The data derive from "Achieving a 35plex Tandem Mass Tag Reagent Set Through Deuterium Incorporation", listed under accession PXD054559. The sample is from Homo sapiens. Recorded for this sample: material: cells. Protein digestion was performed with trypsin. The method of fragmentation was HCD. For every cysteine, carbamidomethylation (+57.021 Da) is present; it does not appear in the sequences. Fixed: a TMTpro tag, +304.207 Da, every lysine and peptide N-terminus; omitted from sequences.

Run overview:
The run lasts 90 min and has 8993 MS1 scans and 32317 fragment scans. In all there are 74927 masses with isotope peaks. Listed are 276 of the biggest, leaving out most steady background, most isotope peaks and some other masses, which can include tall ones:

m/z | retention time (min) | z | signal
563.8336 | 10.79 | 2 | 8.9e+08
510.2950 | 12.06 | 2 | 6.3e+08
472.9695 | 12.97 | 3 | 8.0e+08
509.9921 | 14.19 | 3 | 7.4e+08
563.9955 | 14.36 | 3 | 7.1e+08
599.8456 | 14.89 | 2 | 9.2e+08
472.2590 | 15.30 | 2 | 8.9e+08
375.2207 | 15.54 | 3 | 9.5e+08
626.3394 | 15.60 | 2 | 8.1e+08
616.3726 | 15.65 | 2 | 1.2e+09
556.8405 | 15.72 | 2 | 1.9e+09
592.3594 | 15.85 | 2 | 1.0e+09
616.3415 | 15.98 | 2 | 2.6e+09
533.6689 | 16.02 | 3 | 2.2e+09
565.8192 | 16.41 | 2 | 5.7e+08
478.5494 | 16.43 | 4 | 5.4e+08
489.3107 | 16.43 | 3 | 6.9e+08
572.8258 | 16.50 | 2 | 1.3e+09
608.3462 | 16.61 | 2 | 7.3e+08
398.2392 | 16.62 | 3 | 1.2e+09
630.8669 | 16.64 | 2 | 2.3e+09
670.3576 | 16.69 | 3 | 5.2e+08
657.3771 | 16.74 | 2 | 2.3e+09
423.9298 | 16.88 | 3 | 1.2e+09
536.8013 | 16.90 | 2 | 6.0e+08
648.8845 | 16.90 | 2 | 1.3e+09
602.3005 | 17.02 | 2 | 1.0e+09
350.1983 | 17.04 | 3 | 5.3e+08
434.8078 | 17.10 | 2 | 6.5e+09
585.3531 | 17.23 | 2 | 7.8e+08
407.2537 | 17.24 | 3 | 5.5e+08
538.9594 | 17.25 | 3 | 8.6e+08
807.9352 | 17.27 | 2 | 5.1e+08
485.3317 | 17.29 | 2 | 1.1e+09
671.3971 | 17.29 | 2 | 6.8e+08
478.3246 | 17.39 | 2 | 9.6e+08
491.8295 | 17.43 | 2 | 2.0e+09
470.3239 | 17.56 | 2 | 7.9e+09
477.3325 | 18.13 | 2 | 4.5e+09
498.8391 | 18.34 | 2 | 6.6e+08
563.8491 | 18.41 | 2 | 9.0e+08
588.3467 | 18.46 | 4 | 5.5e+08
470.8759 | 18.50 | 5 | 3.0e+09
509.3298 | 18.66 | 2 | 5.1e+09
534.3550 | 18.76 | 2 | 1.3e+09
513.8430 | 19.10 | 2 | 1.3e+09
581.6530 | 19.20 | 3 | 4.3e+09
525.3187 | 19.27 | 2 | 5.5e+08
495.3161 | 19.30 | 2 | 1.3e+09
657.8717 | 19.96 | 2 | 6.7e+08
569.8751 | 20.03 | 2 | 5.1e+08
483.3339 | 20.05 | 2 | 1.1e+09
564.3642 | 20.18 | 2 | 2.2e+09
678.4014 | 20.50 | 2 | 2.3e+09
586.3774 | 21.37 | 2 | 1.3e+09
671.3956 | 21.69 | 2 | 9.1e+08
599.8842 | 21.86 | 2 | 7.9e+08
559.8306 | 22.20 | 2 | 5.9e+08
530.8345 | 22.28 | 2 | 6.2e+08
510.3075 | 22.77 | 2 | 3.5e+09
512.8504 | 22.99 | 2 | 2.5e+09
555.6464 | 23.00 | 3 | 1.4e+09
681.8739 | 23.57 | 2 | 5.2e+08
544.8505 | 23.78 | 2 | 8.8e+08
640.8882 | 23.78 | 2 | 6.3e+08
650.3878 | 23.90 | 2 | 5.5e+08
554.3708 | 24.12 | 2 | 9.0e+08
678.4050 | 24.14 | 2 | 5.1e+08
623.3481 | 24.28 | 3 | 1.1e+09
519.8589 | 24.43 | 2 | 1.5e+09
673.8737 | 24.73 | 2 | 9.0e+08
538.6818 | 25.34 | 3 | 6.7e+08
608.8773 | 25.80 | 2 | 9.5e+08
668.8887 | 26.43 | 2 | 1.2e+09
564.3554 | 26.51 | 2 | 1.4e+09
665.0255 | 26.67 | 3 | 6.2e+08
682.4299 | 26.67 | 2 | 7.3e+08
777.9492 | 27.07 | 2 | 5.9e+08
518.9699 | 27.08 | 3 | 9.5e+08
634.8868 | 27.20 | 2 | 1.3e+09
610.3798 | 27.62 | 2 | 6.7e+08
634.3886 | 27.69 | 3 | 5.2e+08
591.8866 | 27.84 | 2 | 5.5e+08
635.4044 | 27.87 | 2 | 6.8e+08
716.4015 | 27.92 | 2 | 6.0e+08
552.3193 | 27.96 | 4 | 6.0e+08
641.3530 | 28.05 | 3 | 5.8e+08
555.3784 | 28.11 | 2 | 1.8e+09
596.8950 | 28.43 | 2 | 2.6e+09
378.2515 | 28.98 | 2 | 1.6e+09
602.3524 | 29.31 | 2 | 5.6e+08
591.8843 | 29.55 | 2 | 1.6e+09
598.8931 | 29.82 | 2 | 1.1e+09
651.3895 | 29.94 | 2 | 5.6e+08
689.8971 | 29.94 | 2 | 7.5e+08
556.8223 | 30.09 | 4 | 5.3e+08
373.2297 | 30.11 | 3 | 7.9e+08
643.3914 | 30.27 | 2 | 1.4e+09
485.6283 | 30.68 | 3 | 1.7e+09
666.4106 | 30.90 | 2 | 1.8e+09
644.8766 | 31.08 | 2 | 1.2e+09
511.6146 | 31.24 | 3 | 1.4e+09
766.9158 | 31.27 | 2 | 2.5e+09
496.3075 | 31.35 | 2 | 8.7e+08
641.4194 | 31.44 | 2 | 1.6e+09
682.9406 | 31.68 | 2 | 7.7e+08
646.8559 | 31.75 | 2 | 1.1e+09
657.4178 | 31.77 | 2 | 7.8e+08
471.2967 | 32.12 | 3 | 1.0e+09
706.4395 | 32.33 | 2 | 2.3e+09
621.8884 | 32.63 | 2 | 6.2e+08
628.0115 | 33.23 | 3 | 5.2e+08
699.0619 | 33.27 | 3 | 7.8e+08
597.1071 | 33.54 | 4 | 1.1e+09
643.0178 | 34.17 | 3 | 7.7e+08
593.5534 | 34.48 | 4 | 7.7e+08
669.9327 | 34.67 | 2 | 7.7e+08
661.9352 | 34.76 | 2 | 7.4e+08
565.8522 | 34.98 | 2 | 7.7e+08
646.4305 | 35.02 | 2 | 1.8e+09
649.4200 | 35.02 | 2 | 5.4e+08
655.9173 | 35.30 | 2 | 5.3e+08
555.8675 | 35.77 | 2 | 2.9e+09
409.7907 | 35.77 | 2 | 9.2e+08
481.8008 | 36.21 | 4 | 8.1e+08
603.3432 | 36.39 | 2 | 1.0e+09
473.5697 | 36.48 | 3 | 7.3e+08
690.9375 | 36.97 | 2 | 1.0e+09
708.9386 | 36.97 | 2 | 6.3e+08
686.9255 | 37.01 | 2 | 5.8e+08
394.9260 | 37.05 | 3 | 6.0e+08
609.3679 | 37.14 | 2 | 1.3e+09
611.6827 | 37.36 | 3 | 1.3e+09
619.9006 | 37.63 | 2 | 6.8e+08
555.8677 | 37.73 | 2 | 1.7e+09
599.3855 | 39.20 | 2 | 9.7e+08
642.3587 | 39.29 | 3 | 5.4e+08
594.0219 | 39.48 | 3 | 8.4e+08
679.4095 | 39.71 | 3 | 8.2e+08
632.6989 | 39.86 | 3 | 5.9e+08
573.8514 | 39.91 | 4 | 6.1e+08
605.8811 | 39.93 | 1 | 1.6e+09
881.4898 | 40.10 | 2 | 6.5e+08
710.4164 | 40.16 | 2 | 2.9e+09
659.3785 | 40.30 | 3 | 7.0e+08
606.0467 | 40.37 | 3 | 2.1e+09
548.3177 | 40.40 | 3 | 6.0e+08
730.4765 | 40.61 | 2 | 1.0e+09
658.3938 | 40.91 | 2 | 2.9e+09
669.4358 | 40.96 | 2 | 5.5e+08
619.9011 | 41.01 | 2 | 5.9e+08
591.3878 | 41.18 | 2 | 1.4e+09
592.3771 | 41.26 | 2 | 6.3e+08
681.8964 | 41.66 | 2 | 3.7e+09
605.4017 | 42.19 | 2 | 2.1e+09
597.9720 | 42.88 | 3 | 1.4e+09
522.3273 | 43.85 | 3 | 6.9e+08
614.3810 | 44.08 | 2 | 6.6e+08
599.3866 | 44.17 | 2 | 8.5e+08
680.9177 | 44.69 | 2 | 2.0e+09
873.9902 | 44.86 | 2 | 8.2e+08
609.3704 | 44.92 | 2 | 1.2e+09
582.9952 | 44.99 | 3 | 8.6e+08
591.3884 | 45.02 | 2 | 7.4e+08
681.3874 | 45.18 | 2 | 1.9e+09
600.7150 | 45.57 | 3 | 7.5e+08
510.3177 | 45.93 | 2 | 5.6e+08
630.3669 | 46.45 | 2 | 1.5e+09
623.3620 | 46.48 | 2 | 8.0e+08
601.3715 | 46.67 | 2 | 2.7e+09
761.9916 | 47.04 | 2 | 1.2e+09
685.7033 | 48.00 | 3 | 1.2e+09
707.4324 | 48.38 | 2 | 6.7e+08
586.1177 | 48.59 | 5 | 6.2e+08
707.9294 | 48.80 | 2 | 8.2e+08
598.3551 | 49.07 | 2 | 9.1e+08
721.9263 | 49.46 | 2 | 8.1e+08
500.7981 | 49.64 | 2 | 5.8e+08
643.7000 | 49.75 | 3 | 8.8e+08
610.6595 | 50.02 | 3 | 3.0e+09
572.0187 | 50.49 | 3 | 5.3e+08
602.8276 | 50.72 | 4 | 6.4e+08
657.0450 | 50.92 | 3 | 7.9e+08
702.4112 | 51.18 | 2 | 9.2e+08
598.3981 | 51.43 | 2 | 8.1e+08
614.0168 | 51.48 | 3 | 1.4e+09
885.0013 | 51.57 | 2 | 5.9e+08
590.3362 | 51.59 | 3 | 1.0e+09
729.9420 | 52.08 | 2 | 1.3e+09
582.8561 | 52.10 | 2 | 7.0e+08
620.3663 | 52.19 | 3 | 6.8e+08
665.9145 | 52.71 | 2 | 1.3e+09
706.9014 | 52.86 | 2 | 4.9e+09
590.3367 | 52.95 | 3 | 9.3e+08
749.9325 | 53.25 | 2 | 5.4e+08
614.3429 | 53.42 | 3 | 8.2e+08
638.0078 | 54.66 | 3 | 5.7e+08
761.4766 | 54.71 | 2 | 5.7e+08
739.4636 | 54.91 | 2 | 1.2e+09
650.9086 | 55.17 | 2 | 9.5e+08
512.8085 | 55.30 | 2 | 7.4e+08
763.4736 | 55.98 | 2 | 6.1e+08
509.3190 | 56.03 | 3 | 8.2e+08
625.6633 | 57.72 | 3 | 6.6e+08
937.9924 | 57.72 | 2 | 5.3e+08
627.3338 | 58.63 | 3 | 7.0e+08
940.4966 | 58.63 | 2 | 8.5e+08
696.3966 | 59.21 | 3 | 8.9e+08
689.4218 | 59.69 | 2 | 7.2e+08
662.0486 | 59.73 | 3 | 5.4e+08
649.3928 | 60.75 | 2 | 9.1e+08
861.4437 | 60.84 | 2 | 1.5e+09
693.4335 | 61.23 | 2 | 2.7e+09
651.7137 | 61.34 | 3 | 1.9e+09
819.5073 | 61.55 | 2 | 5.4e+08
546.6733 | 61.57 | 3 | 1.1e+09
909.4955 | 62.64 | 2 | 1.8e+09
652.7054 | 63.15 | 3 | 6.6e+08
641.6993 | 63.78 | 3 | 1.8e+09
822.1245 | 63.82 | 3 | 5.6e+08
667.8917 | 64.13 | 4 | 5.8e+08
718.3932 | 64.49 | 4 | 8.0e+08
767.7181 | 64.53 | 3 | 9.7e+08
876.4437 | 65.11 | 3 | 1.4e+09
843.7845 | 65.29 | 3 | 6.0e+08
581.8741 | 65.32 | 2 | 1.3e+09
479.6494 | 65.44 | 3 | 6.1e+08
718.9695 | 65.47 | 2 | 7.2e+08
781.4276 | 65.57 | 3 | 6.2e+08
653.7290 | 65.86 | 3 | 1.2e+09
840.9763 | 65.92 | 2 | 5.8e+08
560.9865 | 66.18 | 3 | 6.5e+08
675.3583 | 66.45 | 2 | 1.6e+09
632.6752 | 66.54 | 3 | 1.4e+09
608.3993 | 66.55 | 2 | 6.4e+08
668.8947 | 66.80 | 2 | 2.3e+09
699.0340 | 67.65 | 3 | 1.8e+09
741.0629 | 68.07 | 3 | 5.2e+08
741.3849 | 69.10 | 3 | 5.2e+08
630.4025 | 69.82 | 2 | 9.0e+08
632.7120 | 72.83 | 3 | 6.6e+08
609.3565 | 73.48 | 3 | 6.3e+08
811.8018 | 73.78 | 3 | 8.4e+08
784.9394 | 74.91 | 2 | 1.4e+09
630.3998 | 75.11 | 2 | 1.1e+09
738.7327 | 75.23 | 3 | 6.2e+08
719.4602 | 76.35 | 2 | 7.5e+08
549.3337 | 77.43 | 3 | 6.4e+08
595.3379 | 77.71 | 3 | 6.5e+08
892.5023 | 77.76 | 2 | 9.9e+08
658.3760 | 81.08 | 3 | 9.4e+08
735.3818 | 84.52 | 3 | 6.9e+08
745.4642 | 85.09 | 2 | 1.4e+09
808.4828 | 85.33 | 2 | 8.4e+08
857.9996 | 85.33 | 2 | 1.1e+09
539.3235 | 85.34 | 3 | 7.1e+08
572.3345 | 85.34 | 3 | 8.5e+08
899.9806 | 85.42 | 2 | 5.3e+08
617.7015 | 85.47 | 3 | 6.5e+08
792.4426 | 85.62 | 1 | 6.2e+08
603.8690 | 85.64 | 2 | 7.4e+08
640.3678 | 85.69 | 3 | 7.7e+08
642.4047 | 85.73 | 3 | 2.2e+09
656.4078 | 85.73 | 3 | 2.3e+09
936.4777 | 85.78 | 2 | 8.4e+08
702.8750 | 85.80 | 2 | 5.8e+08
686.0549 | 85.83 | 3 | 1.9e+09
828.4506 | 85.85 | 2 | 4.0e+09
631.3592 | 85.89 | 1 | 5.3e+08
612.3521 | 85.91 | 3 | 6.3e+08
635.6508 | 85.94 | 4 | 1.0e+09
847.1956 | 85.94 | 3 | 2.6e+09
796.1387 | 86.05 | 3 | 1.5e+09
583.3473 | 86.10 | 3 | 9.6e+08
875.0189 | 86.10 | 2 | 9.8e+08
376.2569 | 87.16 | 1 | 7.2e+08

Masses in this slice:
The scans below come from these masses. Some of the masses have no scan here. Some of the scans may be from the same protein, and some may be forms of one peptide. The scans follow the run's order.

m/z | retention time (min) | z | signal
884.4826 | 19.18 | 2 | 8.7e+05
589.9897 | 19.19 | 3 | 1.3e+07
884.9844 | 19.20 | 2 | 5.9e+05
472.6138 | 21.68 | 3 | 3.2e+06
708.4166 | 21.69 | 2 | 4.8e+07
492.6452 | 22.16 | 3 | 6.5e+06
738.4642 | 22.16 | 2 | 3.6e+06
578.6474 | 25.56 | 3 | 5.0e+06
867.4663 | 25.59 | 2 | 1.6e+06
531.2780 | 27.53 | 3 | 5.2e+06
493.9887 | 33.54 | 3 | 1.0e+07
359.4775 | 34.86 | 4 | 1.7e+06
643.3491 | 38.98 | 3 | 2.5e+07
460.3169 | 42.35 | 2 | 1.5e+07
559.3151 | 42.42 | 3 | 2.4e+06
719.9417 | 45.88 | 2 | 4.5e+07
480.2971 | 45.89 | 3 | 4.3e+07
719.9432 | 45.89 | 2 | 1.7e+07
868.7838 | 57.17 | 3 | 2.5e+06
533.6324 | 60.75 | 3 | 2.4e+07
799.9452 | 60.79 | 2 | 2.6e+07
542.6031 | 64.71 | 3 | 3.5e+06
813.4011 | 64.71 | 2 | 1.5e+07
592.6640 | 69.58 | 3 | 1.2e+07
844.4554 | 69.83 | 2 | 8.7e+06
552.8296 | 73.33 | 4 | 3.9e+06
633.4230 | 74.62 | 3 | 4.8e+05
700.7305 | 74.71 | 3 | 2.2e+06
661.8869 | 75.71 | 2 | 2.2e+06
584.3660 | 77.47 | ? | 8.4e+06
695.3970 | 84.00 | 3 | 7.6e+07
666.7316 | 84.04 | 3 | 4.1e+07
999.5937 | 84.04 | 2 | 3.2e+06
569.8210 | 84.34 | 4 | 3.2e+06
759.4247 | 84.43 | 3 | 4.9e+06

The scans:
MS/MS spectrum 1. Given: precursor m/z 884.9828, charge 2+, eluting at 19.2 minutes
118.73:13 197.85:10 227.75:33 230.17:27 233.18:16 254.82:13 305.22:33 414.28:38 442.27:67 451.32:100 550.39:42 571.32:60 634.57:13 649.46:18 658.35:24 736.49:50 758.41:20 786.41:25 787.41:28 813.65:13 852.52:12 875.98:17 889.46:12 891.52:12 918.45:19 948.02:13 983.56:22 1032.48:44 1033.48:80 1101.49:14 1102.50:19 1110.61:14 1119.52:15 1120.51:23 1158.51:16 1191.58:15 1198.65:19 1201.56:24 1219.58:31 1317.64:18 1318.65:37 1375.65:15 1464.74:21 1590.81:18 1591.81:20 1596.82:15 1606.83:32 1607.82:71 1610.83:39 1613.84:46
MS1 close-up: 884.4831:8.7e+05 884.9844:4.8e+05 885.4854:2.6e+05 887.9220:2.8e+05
Fragment annotation:
y1	451.32
y2	550.39
y3	649.46
y4	736.49
y7	1110.61
b1	442.27
b2	571.32
b3	658.35
b4	786.41
b6	1032.48
b7	1119.52
b9	1317.64
b7-H2O	1101.49
b7-NH3	1102.50
b8-NH3	1201.56
a1	414.28
a4	758.41
precursor-NH3++	875.98
tag ion	305.22
b6 isotope	1033.48
b7 isotope	1120.51
b9 isotope	1318.65
Top candidate: HESQMDSVVK at M+1
Confidence: 0.99

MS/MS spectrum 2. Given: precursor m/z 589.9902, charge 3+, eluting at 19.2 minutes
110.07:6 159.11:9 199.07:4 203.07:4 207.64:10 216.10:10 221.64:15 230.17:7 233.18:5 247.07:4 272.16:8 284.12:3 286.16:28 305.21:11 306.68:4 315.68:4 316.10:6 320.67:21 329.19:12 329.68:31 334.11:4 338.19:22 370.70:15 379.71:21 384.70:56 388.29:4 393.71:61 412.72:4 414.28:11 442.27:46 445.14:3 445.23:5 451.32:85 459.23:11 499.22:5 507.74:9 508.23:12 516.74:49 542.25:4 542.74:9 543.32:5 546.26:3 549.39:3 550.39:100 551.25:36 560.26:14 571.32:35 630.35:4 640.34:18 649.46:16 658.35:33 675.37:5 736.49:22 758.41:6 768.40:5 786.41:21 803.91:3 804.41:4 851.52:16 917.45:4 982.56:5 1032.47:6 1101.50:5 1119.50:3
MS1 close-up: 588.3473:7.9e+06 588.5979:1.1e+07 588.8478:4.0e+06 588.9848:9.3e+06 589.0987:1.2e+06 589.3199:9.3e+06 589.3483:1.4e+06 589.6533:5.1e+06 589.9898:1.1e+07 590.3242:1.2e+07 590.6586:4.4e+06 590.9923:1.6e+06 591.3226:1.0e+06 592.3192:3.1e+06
Fragment annotation:
y1	451.32
y2	550.39
y3	649.46
y4	736.49
y5	851.52
y6	982.56
b1	442.27
b1++	221.64
b2	571.32
b2++	286.16
b3	658.35
b3++	329.68
b4	786.41
b4++	393.71
b5	917.45
b5++	459.23
b6	1032.47
b6++	516.74
b7	1119.50
b7++	560.26
b3-H2O	640.34
b3-H2O++	320.67
b4-H2O	768.40
b4-H2O++	384.70
b6-H2O++	507.74
b6-NH3++	508.23
b7-H2O	1101.50
b7-H2O++	551.25
a1	414.28
a2	543.32
a3	630.35
a4	758.41
int(DS)	203.07
int(SQ)	216.10
int(MD)	247.07
int(MDS-H2O)	316.10
int(MDS)	334.11
Imm-H	110.07
tag ion	305.21
Top candidate: HESQMDSVVK
Confidence: 0.99

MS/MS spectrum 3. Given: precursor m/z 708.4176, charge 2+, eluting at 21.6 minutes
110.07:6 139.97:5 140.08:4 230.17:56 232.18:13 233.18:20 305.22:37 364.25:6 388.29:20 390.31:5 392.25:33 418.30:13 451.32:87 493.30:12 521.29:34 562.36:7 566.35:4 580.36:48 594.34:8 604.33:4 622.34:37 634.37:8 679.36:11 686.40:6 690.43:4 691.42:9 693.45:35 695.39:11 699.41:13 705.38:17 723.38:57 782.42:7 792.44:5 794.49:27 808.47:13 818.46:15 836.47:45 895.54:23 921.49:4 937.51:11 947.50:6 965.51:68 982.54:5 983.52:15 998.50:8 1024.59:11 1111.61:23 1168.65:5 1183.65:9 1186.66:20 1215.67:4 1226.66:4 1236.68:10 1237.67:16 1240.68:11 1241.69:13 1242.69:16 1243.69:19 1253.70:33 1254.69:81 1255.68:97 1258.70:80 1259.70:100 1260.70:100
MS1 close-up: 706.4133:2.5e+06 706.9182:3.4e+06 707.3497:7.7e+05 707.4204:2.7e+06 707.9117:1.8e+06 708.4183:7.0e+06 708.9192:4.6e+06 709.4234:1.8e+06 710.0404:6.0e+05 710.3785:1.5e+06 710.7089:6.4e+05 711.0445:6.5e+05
Fragment annotation:
y1	451.32
y2	580.36
y3	693.45
y4	794.49
y5	895.54
y6	1024.59
b1	392.25
b2	521.29
b3	622.34
b4	723.38
b5	836.47
b6	965.51
y2-H2O	562.36
b3-H2O	604.33
b4-H2O	705.38
b5-H2O	818.46
b6-H2O	947.50
a1	364.25
a2	493.30
a3	594.34
a4	695.39
a5	808.47
a6	937.51
precursor-H2O++	699.41
tag ion	305.22
Top candidate: SETTLEK
Confidence: 0.99

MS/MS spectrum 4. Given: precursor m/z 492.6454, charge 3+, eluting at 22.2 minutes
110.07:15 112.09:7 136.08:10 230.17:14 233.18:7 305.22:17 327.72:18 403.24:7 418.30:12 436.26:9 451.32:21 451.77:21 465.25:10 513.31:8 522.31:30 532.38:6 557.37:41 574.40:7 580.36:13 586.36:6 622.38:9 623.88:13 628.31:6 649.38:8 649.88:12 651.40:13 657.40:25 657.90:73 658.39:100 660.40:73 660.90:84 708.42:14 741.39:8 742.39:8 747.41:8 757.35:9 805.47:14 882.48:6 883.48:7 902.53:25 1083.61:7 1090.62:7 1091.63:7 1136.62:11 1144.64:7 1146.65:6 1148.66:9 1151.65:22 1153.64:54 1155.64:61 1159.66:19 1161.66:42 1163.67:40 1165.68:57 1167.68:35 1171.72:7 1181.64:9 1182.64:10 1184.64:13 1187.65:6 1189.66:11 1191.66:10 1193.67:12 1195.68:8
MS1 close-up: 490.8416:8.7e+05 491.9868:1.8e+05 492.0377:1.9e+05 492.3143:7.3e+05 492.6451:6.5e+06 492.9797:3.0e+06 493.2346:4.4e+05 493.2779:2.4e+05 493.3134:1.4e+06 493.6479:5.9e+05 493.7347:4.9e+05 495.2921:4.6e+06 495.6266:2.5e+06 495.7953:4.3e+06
Fragment annotation:
y1	451.32
y2	580.36
y3	651.40
y4	708.42
y5	805.47
y5++	403.24
y6	902.53
y6++	451.77
b1	418.30
b2	574.40
b7++	513.31
b2-NH3	557.37
b3-NH3++	327.72
Imm-R-NH3	112.09
tag ion	305.22
Top candidate: LRPPGAEK
Confidence: 0.99

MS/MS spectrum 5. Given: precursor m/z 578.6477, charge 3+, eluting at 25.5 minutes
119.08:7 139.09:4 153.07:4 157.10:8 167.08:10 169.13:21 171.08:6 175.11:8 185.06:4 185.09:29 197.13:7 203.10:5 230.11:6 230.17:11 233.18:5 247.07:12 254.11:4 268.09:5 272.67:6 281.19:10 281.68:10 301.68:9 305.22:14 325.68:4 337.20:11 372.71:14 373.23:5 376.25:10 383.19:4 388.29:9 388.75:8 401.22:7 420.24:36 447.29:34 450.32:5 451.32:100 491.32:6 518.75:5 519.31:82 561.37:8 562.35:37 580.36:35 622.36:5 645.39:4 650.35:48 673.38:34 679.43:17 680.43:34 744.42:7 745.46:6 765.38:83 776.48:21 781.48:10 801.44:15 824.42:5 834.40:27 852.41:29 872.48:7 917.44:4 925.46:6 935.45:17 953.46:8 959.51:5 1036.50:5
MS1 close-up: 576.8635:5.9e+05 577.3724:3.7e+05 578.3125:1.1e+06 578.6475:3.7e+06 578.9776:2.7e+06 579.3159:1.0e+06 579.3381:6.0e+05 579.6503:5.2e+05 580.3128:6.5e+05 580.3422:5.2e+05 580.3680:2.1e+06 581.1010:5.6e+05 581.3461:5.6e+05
Fragment annotation:
y1	451.32
y3	680.43
y4	781.48
b1	420.24
b2	519.31
b3	650.35
b4	765.38
b5	852.41
b6	953.46
y2-H2O	561.37
y2-NH3	562.35
y2-NH3++	281.68
b5-H2O	834.40
b6-H2O	935.45
b7-H2O	1036.50
a2	491.32
a3	622.36
a5	824.42
a6	925.46
int(TT-CO)	175.11
int(TT-H2O)	185.09
int(TT)	203.10
int(TQ)	230.11
int(MD)	247.07
tag ion	305.22
Top candidate: DVMDSTTTQK
Confidence: 0.99

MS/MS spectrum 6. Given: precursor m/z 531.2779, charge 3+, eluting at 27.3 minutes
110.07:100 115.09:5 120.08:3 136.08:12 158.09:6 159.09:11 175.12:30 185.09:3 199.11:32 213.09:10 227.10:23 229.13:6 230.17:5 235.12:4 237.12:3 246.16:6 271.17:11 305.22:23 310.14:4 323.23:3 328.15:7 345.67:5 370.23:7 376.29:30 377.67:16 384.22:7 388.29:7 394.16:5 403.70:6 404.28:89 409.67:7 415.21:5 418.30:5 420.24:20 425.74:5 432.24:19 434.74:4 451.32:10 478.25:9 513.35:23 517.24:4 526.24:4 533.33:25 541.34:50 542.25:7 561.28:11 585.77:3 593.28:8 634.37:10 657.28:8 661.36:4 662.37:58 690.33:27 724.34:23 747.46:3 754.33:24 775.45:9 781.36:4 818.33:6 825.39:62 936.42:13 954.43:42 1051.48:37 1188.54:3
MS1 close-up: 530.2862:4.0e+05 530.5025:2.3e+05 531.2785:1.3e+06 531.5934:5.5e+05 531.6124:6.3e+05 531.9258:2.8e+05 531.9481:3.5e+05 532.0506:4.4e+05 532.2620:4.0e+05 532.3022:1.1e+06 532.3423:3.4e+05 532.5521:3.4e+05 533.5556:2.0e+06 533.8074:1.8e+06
Fragment annotation:
y1	175.12
y2	246.16
y3	432.24
y4	561.28
y5	724.34
y6	825.39
y7	954.43
y8	1051.48
y8++	526.24
y9	1188.54
b1	404.28
b2	541.34
b2++	271.17
b4++	384.22
b5++	434.74
y1-NH3	158.09
y2-NH3	229.13
y3-NH3	415.21
y7-H2O	936.42
y8-H2O++	517.24
y9-H2O++	585.77
b5-H2O++	425.74
a1	376.29
a2	513.35
int(PE-CO)	199.11
int(PE)	227.10
int(HP)	235.12
int(PET-H2O)	310.14
int(PET)	328.15
int(ETY)	394.16
Imm-H	110.07
Imm-Y	136.08
Imm-W	159.09
tag ion	305.22
Top candidate: VHPETYEWAR
Confidence: 0.99

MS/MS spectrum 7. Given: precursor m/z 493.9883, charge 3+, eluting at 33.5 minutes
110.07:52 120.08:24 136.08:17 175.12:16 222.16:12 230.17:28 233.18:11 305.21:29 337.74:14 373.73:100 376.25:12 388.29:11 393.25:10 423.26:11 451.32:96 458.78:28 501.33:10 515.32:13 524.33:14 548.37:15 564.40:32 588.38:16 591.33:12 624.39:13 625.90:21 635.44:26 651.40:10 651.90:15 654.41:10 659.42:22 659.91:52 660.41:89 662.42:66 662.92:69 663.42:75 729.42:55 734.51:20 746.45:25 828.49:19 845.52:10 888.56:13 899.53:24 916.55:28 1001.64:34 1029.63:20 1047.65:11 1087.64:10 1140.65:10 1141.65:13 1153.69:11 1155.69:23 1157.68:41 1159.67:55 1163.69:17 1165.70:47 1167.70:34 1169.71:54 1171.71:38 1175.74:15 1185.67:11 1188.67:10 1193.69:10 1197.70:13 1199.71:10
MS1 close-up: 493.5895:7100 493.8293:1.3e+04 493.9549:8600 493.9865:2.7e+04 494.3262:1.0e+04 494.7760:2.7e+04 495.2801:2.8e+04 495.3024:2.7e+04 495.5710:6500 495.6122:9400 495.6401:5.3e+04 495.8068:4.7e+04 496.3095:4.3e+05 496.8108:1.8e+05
Fragment annotation:
y1	451.32
y2	564.40
y3	635.44
y4	734.51
b4	746.45
b4++	373.73
b5	845.52
b5++	423.26
b6	916.55
b6++	458.78
b7	1029.63
b7++	515.32
b4-NH3	729.42
b5-NH3	828.49
b6-NH3	899.53
a6	888.56
a7	1001.64
tag ion	305.21
Top candidate: LRGDVAIK
Confidence: 0.70
Not ruled out: RDVAVAIK (prob. 0.20)

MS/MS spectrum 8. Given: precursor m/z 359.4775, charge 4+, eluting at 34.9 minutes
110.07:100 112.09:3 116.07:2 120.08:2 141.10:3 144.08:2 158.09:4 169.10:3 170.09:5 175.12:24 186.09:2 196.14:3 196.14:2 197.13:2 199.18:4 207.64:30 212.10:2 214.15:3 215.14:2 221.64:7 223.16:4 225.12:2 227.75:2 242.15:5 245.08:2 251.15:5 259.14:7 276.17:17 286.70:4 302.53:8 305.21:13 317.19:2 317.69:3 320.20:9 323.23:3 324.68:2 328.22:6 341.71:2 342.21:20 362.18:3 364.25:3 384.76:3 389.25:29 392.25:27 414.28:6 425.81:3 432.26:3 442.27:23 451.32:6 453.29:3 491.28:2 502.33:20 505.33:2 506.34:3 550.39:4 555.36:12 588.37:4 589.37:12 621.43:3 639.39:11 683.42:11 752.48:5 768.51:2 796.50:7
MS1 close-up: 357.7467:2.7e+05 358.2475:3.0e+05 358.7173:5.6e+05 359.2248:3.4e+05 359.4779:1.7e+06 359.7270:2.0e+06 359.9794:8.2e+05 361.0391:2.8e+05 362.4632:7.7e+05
Fragment annotation:
y1	175.12
y2	276.17
y3	389.25
y4	502.33
y5	639.39
y5++	320.20
y6	752.48
b1	442.27
b1++	221.64
b2	555.36
b3	683.42
b3++	342.21
b4	796.50
y1-NH3	158.09
y2-NH3	259.14
y7-NH3++	432.26
a1	414.28
a4	768.51
int(IT-H2O)	197.13
int(LQ-CO)	214.15
int(IT)	215.14
int(IH-CO)	223.16
int(LQ)	242.15
int(IH)	251.15
Imm-H	110.07
Imm-R-NH3	112.09
tag ion	305.21
Top candidate: HLQIHLITR
Confidence: 0.99

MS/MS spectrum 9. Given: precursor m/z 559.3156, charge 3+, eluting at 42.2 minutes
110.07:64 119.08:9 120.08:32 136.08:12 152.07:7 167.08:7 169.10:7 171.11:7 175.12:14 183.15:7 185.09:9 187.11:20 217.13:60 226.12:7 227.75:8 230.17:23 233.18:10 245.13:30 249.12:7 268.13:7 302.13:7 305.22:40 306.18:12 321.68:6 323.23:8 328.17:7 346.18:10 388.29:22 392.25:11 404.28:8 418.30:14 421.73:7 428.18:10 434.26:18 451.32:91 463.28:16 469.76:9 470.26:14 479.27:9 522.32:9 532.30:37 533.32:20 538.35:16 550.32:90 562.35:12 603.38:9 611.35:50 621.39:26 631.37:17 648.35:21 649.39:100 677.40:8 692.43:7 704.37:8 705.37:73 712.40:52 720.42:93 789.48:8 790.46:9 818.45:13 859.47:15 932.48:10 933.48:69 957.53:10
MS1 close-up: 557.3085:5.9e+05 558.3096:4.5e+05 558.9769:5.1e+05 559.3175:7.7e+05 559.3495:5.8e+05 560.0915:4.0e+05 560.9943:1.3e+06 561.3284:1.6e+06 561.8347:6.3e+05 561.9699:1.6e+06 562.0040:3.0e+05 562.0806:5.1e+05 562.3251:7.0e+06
Fragment annotation:
y1	451.32
y2	611.35
y2++	306.18
y3	712.40
y4	859.47
b1	392.25
b2	463.28
b3	550.32
b4	649.39
b5	720.42
y5-H2O++	469.76
b3-H2O	532.30
b4-H2O	631.37
a3	522.32
a4	621.39
a5	692.43
int(AP)	169.10
int(VA)	171.11
int(SV)	187.11
int(PF-CO)	217.13
int(PF)	245.13
int(FT)	249.12
int(PFT-H2O)	328.17
int(PFT)	346.18
Imm-F	120.08
tag ion	305.22
Top candidate: SASVAPFTCK
Confidence: 0.99

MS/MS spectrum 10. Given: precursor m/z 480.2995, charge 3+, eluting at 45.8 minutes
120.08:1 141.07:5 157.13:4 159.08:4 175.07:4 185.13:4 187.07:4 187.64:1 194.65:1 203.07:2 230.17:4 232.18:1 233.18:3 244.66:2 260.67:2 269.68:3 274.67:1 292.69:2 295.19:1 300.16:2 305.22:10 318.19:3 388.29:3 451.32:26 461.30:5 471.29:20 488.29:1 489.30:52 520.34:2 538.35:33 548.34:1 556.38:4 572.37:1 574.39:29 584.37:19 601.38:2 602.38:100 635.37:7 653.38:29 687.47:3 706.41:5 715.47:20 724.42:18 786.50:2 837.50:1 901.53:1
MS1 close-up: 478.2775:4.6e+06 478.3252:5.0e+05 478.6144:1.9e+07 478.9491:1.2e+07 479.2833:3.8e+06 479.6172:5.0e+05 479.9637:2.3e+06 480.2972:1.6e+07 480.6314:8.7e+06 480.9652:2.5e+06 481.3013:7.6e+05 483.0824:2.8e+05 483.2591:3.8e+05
Fragment annotation:
y1	451.32
y2	538.35
y2++	269.68
y3	653.38
y4	724.42
y5	837.50
b2	489.30
b3	602.38
b4	715.47
b5	786.50
b6	901.53
y2-H2O	520.34
y2-H2O++	260.67
y3-H2O	635.37
y3-H2O++	318.19
y4-H2O	706.41
b2-H2O	471.29
b3-H2O	584.37
a2	461.30
a3	574.39
a4	687.47
int(LA-CO)	157.13
int(AD-CO)	159.08
int(DS-CO)	175.07
int(LA)	185.13
int(AD)	187.07
int(DS)	203.07
int(LAD)	300.16
tag ion	305.22
Top candidate: PSLLADSK
Confidence: 0.99

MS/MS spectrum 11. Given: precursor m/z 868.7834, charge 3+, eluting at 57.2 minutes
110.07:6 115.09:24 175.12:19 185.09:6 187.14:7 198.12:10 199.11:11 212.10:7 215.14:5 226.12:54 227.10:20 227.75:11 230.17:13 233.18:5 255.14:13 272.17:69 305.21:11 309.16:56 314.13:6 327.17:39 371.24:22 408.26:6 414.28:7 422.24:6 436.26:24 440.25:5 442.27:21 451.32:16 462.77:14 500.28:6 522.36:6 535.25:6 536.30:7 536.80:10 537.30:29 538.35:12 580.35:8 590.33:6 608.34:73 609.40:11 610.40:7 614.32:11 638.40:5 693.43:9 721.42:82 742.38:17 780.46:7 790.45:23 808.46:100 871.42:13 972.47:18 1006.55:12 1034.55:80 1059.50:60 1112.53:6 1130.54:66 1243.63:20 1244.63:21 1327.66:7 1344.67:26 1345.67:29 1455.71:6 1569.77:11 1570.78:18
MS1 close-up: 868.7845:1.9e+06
Fragment annotation:
y1	175.12
y2	272.17
y3	371.24
y4	500.28
y5	614.32
y6	742.38
y7	871.42
y8	972.47
y9	1059.50
y10	1130.54
y11	1243.63
y12	1344.67
y14	1569.77
b1	436.26
b2	537.30
b3	608.34
b4	721.42
b5	808.46
b7	1034.55
y2-NH3	255.14
y10-H2O	1112.53
y12-NH3	1327.66
y13-NH3	1455.71
b3-H2O	590.33
b5-H2O	790.45
a1	408.26
a3	580.35
a4	693.43
a5	780.46
a7	1006.55
int(SP)	185.09
int(TL-CO)	187.14
int(PQ-CO)	198.12
int(PE-CO)	199.11
int(TL)	215.14
int(PQ)	226.12
int(PE)	227.10
int(PQT-H2O)	309.16
int(SPE)	314.13
int(PQT)	327.17
int(PQTL)	440.25
tag ion	305.21
y11 isotope	1244.63
y12 isotope	1345.67
y14 isotope	1570.78
Top candidate: MTAISPEPQTLASTEQNEVPR at M+1
Confidence: 0.99

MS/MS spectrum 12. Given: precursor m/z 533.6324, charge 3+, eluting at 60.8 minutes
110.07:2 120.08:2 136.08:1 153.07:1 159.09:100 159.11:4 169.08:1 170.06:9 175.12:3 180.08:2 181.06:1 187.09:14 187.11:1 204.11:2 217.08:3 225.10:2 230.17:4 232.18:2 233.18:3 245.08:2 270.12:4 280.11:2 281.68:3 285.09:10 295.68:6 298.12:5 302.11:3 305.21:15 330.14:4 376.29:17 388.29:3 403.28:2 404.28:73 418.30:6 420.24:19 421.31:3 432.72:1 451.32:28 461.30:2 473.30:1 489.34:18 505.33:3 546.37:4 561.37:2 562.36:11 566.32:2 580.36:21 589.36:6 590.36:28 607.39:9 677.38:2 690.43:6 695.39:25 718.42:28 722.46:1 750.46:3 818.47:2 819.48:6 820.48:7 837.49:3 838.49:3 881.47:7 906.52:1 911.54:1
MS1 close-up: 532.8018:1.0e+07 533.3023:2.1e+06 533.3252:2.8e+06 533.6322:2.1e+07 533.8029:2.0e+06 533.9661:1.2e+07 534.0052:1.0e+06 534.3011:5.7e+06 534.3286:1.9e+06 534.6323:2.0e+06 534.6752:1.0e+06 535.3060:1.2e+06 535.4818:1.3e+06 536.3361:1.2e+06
Fragment annotation:
y1	451.32
y2	580.36
y3	695.39
y4	881.47
b1	404.28
b2	590.36
b3	718.42
y2-H2O++	281.68
y3-H2O	677.38
y4-NH3++	432.72
a1	376.29
a3	690.43
int(DE-CO)	217.08
int(DE)	245.08
int(WD)	302.11
Imm-W	159.09
tag ion	305.21
Top candidate: VWQWDEK
Confidence: 0.99

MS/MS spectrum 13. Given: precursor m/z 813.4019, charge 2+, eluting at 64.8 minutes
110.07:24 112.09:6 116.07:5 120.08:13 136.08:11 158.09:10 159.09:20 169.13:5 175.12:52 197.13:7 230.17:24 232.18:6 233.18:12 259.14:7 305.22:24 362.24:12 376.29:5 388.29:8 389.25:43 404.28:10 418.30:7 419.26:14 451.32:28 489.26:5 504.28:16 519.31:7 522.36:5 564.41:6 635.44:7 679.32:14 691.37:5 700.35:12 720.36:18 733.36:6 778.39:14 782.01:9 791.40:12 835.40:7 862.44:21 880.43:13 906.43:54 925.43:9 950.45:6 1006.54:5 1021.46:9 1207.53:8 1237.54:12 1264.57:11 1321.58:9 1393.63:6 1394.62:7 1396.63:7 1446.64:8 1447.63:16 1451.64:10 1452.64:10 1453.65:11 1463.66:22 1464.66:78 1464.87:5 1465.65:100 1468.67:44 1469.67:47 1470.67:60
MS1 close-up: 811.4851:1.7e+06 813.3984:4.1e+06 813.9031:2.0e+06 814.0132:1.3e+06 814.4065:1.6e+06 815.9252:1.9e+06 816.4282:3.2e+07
Fragment annotation:
y1	175.12
y4	489.26
y8	950.45
y11	1264.57
b1	362.24
b5	733.36
b6	880.43
y1-NH3	158.09
Imm-R-NH3	112.09
Imm-F	120.08
Imm-W	159.09
tag ion	305.22
Top candidate: GPGCGFWAAGWR
Confidence: 0.95

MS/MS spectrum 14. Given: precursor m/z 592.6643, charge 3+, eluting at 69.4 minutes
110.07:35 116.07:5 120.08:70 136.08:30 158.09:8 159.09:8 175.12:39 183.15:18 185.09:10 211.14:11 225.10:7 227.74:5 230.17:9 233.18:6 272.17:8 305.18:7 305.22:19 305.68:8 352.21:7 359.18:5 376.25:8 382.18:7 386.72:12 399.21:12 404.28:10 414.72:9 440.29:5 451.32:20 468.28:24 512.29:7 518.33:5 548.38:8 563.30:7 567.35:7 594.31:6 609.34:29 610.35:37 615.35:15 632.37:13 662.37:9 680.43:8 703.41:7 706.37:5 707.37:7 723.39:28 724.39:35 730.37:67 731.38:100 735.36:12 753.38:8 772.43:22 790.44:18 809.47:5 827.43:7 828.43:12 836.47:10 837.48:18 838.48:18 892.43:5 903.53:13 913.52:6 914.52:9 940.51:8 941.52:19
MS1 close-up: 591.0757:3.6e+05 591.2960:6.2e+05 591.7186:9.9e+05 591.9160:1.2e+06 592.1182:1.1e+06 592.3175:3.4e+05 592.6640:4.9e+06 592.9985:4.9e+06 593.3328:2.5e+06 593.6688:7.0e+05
Fragment annotation:
y1	175.12
y3	399.21
y4	512.29
y5	609.34
y5++	305.18
y6	723.39
y7	836.47
b1	468.28
b2	615.35
b3	730.37
b4	827.43
b5	940.51
y1-NH3	158.09
y3-NH3	382.18
a1	440.29
int(PL-CO)	183.15
int(PL)	211.14
int(SH)	225.10
Imm-H	110.07
Imm-F	120.08
Imm-Y	136.08
tag ion	305.22
Top candidate: YFDPLINPISHR
Confidence: 0.99

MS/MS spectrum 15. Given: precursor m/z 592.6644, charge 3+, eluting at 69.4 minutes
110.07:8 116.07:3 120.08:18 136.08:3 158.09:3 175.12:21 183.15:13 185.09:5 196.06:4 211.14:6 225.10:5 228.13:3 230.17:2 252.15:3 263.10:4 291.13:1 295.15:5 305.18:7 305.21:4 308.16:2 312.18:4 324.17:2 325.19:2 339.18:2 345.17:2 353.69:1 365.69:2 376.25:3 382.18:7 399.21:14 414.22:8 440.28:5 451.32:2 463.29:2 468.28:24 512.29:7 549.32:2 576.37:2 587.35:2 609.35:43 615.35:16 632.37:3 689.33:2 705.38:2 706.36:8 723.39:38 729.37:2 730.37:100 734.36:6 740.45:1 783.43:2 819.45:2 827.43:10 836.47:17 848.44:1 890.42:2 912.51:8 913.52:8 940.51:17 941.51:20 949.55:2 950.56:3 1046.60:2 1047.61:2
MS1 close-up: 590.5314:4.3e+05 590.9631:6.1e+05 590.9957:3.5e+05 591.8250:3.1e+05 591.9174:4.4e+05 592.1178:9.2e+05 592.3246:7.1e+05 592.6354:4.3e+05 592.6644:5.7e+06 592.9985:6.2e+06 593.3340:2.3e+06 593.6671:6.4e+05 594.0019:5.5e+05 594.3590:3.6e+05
The same precursor as scan 14 and at about the same time. Shared peaks include scan 14's b5, y1, y3, y4, y5, y5++, y6 and y7.
Fragment annotation:
y1	175.12
y2	312.18
y3	399.21
y4	512.29
y5	609.35
y5++	305.18
y6	723.39
y7	836.47
y8	949.55
y9	1046.60
b1	468.28
b2	615.35
b3	730.37
b4	827.43
b5	940.51
y1-NH3	158.09
y2-NH3	295.15
y3-NH3	382.18
y6-H2O	705.38
y6-NH3	706.36
y6-NH3++	353.69
y7-NH3	819.45
a1	440.28
a2	587.35
a5	912.51
int(PL-CO)	183.15
int(PL)	211.14
int(SH)	225.10
int(IN)	228.13
int(FD)	263.10
int(INP)	325.19
Imm-H	110.07
Imm-F	120.08
Imm-Y	136.08
tag ion	305.21
a5 isotope	913.52
b5 isotope	941.51
Top candidate: YFDPLINPISHR
Confidence: 0.99

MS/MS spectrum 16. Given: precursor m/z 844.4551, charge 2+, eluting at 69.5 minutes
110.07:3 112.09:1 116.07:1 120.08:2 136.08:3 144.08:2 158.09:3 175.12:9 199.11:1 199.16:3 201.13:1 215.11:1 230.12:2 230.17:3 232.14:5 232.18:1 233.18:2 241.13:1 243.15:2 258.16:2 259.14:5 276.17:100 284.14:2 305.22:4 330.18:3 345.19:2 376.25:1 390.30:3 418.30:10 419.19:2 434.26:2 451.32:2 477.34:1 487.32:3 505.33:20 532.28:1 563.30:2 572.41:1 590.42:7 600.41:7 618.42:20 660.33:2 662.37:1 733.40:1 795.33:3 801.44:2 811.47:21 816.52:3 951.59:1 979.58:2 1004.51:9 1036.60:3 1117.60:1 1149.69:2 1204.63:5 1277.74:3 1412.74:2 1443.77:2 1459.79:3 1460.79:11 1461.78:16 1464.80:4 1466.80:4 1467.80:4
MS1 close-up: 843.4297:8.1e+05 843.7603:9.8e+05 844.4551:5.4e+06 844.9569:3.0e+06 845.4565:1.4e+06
Fragment annotation: nothing assigned
Top candidate: unassigned

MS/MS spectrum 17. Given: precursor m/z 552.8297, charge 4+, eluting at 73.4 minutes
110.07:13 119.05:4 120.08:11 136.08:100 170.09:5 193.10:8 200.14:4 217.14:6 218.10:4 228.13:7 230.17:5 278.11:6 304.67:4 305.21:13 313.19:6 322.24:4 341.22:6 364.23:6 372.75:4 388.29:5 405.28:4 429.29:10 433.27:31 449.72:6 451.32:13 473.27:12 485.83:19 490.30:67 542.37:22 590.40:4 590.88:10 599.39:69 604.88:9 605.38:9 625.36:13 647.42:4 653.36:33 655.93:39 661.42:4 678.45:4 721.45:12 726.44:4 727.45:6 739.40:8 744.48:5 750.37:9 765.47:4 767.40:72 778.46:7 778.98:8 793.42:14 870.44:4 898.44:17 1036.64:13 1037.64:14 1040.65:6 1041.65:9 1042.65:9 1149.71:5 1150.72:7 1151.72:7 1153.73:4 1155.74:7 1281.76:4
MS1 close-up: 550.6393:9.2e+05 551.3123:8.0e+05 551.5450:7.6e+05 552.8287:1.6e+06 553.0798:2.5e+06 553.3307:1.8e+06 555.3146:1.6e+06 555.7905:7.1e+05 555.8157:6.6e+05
Fragment annotation:
y1	451.32
y3	744.48
y3++	372.75
y4++	429.29
y5++	485.83
y6++	542.37
y7++	599.39
y8++	655.93
y9++	721.45
b1	433.27
b2	490.30
b3	653.36
b4	767.40
b5	898.44
y2-NH3	590.40
y3-NH3	727.45
y3-NH3++	364.23
y7-NH3++	590.88
y8-NH3++	647.42
b2-NH3	473.27
b4-NH3	750.37
a1	405.28
a3	625.36
a4	739.40
a5	870.44
int(LN-CO)	200.14
int(LN)	228.13
int(YN)	278.11
int(LNL)	341.22
Imm-H	110.07
Imm-Y	136.08
tag ion	305.21
Top candidate: QGYNMLNLLIHRK
Confidence: 0.99

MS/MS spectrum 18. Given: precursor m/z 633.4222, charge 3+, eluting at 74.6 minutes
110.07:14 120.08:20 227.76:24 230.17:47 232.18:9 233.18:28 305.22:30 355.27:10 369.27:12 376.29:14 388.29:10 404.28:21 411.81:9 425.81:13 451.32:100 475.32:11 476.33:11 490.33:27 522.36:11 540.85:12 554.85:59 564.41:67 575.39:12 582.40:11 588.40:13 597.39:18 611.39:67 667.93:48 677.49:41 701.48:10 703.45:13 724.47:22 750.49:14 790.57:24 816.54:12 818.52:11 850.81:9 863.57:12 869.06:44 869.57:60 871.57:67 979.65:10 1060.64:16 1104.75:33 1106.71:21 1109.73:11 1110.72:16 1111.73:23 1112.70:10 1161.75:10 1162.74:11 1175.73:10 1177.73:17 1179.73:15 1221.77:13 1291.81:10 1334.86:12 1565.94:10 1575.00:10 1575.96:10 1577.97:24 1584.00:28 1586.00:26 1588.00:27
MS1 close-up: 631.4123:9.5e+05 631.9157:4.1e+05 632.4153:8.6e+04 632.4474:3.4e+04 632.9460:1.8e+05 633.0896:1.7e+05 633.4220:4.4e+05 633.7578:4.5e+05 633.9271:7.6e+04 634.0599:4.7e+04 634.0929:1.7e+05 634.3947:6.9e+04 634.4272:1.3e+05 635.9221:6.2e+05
Fragment annotation:
y1	451.32
y2	564.41
y3	677.49
y4	790.57
y7	1161.75
b1++	369.27
b2++	425.81
b3	979.65
b3++	490.33
b4++	554.85
b5	1221.77
b5++	611.39
b6	1334.86
b6++	667.93
b7++	724.47
tag ion	305.22
Top candidate: KLEELLIK
Confidence: 0.99

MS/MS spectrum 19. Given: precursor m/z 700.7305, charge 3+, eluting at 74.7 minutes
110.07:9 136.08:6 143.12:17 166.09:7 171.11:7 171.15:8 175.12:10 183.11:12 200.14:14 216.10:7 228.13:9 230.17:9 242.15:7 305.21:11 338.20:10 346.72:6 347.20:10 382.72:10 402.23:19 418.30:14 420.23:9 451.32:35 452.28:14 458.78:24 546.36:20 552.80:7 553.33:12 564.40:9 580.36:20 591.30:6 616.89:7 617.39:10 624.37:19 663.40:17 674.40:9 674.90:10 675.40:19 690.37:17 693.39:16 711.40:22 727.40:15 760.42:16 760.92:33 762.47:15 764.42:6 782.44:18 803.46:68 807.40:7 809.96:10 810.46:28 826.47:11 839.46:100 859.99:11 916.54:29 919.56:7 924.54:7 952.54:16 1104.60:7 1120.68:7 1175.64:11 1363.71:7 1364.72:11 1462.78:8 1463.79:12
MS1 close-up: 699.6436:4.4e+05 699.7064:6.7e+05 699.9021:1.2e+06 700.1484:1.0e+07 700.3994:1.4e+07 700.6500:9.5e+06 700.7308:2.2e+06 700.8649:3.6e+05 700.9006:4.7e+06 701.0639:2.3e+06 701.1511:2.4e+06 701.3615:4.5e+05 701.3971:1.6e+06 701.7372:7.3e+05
Fragment annotation:
y1	451.32
y2	580.36
y3	727.40
y4	826.47
b1	418.30
b2	546.36
b3	675.40
b4	803.46
b5	916.54
b7	1104.60
b8	1175.64
y3-CH4SO	663.40
y4-CH4SO	762.47
int(GAV)	228.13
tag ion	305.21
Top candidate: LQEQLMGAVVM(ox)EK
Confidence: 0.99

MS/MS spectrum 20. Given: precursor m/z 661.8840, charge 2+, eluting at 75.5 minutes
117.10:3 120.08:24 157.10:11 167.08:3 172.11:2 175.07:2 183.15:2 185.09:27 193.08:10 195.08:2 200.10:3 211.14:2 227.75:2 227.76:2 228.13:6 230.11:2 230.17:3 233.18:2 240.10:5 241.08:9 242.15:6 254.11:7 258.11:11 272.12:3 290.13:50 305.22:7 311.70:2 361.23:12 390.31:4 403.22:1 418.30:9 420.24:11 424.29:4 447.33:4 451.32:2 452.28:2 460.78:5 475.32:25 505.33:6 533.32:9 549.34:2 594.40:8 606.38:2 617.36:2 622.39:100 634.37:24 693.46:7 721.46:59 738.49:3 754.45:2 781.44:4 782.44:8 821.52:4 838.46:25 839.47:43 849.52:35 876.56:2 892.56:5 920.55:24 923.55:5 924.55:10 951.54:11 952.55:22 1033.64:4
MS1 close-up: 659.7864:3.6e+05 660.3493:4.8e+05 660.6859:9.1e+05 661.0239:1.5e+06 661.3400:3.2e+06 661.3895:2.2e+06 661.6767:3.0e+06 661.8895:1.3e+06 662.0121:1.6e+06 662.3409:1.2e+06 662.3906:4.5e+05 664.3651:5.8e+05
Fragment annotation:
y2	193.08
y3	290.13
y4	403.22
b2	475.32
b3	622.39
b4	721.46
b5	849.52
b6	920.55
b7	1033.64
y2-H2O	175.07
y3-H2O	272.12
a2	447.33
a3	594.40
a4	693.46
a5	821.52
a6	892.56
int(PS-CO)	157.10
int(PS-H2O)	167.08
int(QA-CO)	172.11
int(LP-CO)	183.15
int(PS)	185.09
int(QA)	200.10
int(LP)	211.14
int(VQ)	228.13
Imm-F	120.08
tag ion	305.22
Top candidate: GLFVQALPSS
Confidence: 0.98

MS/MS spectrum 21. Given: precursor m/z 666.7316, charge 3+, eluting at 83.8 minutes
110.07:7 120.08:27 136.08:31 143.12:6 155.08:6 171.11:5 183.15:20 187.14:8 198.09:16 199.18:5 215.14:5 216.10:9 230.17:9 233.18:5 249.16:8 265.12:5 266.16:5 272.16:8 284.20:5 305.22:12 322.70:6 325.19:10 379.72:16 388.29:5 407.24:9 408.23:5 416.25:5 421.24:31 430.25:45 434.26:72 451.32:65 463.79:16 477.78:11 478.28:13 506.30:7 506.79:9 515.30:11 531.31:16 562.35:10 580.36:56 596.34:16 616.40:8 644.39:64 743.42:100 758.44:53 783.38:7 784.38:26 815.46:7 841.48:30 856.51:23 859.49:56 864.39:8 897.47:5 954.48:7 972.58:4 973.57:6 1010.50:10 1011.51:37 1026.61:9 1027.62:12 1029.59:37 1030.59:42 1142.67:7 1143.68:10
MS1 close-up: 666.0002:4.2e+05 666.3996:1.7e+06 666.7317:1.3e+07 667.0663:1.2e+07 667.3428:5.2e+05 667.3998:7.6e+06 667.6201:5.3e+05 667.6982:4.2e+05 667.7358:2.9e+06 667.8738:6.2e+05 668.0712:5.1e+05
Fragment annotation:
y1	451.32
y2	580.36
y3	743.42
y4	856.51
y6	1026.61
b1	434.26
b2	531.31
b3	644.39
b4	758.44
b5	859.49
b7	1029.59
b8	1142.67
y2-H2O	562.35
b5-H2O	841.48
a3	616.40
int(IG-CO)	143.12
int(IG)	171.11
int(TI-CO)	187.14
int(NT-H2O)	198.09
int(TI)	215.14
int(NT)	216.10
int(TIG)	272.16
int(IGL)	284.20
int(PLN)	325.19
int(PLNTIG)	596.34
Imm-Y	136.08
tag ion	305.22
y6 isotope	1027.62
b7 isotope	1030.59
Top candidate: EPLNTIGLIYEK
Confidence: 0.99

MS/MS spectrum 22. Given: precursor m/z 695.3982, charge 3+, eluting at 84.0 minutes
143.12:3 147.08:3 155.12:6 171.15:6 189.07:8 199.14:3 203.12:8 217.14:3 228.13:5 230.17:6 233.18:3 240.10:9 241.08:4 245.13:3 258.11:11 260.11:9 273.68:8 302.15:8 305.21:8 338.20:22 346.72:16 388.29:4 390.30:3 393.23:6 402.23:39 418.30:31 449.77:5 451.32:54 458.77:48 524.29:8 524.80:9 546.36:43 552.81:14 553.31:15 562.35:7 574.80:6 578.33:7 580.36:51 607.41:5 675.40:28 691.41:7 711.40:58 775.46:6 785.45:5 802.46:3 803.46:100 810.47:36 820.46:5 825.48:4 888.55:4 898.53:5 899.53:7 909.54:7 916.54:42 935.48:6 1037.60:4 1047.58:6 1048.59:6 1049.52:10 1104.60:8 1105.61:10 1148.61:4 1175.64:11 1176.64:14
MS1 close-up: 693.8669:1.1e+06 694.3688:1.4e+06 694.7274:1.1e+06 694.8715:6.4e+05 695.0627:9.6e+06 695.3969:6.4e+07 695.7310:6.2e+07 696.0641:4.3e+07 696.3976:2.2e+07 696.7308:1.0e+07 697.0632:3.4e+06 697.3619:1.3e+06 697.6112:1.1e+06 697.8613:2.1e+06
Against scan 19, the neutral mass is about 16.00 Da lighter. Shared peaks include scan 19's b2, b3, b4, b5, b7, b8, y1 and y2. Moved by the same mass: scan 19's y3 to 711.40, y4 to 810.47.
Fragment annotation:
y1	451.32
y2	580.36
y3	711.40
y4	810.47
y5	909.54
y7	1037.60
b1	418.30
b2	546.36
b3	675.40
b4	803.46
b5	916.54
b6	1047.58
b7	1104.60
b8	1175.64
y2-H2O	562.35
b4-H2O	785.45
b5-H2O	898.53
a1	390.30
a4	775.46
a5	888.55
int(VV-CO)	171.15
int(MG)	189.07
int(VV)	199.14
int(LM-CO)	217.14
int(GAV)	228.13
int(QE-H2O)	240.10
int(LM)	245.13
int(QE)	258.11
int(MGA)	260.11
int(LMG)	302.15
tag ion	305.21
b6 isotope	1048.59
b7 isotope	1105.61
b8 isotope	1176.64
Top candidate: LQEQLMGAVVMEK
Confidence: 0.99

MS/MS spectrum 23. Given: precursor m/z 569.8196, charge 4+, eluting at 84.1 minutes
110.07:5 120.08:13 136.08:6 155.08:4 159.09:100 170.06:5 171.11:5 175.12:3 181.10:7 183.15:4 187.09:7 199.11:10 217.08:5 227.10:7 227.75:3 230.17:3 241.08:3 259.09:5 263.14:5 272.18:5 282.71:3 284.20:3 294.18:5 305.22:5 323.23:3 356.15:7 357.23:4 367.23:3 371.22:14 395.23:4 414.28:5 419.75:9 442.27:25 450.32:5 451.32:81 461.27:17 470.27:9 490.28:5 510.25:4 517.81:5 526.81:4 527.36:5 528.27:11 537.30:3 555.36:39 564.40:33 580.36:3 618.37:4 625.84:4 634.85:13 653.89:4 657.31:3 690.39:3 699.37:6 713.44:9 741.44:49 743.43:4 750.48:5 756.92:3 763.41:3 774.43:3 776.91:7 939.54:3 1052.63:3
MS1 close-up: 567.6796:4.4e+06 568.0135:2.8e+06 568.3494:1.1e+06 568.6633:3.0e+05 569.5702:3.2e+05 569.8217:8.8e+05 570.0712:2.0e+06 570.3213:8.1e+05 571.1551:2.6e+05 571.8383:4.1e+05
Fragment annotation:
y1	451.32
y2	564.40
y2++	282.71
y3	750.48
b1	442.27
b2	555.36
b3	741.44
b3++	371.22
b4++	419.75
b5	939.54
b5++	470.27
b6	1052.63
b6++	526.81
b8++	634.85
b9++	699.37
y3-NH3++	367.23
b5-H2O++	461.27
b6-H2O++	517.81
b8-H2O++	625.84
a1	414.28
a2	527.36
a3	713.44
int(PT-CO)	171.11
int(PT-H2O)	181.10
int(PT)	199.11
int(TD)	217.08
int(EE-H2O)	241.08
int(EE)	259.09
int(PTLTD)	528.27
int(PTLTDE)	657.31
Imm-H	110.07
Imm-W	159.09
tag ion	305.22
Top candidate: HIWPTLTDEEWIK
Confidence: 0.99

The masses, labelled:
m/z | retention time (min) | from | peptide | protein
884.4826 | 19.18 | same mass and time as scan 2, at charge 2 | HESQMDSVVK | REEP5
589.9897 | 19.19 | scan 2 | HESQMDSVVK | REEP5
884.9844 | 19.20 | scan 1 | HESQMDSVVK at M+1 | REEP5
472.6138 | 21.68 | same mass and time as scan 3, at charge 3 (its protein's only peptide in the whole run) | SETTLEK | CEP55 (rests on one peptide)
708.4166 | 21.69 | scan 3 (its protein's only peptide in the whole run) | SETTLEK | CEP55 (rests on one peptide)
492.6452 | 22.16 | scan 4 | LRPPGAEK | ARFIP2
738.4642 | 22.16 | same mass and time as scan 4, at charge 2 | LRPPGAEK | ARFIP2
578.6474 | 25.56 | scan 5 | DVMDSTTTQK | PRPF8
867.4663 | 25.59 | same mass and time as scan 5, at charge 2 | DVMDSTTTQK | PRPF8
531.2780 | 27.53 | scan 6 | VHPETYEWAR | SUPT6H
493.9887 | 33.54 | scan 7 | LRGDVAIK (uncertain) | ARFIP2, if the peptide is right
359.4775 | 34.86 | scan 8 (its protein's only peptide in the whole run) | HLQIHLITR | ZNF827 (rests on one peptide)
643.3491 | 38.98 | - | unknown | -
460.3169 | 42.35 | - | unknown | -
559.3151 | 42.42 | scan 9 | SASVAPFTCK | NUP153
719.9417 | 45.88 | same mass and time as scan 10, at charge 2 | PSLLADSK | PRPF8
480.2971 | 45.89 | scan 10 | PSLLADSK | PRPF8
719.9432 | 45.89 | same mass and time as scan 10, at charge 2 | PSLLADSK | PRPF8
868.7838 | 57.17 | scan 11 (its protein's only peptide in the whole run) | MTAISPEPQTLASTEQNEVPR at M+1 | ZNF483 (rests on one peptide)
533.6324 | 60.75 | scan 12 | VWQWDEK | SUPT6H
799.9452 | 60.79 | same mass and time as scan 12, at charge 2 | VWQWDEK | SUPT6H
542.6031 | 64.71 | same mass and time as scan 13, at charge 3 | GPGCGFWAAGWR | PRPF8
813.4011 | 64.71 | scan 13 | GPGCGFWAAGWR | PRPF8
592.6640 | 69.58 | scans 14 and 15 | YFDPLINPISHR | PRPF8
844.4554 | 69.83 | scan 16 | unknown | -
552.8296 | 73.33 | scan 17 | QGYNMLNLLIHRK | PRPF8
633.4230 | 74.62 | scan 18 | KLEELLIK | SUPT6H
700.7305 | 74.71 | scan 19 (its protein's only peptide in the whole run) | LQEQLMGAVVM(ox)EK | VPS4A (rests on one peptide)
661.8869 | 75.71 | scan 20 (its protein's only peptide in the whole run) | GLFVQALPSS | RFX1 (rests on one peptide)
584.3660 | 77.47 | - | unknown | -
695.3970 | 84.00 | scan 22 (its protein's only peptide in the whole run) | LQEQLMGAVVMEK | VPS4A (rests on one peptide)
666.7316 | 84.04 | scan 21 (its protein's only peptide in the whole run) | EPLNTIGLIYEK | TBK1 (rests on one peptide)
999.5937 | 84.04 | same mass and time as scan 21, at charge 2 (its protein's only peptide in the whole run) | EPLNTIGLIYEK | TBK1 (rests on one peptide)
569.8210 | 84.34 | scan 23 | HIWPTLTDEEWIK | PRPF8
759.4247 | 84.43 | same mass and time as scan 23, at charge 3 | HIWPTLTDEEWIK | PRPF8

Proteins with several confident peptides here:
- Scans 5, 10, 13, 14, 15, 17 and 23: 6 peptides of Pre-mRNA-processing-splicing factor 8 (PRPF8, Q6P2Q9). These scans cover residues 351-362, 499-511, 624-635, 1642-1659 and 1966-1978 of its 2335 residues.
- Scans 6, 12 and 18: 3 peptides of Transcription elongation factor SPT6 (SUPT6H, Q7KZ85). These scans cover residues 396-402, 1058-1067 and 1442-1449 of its 1726 residues.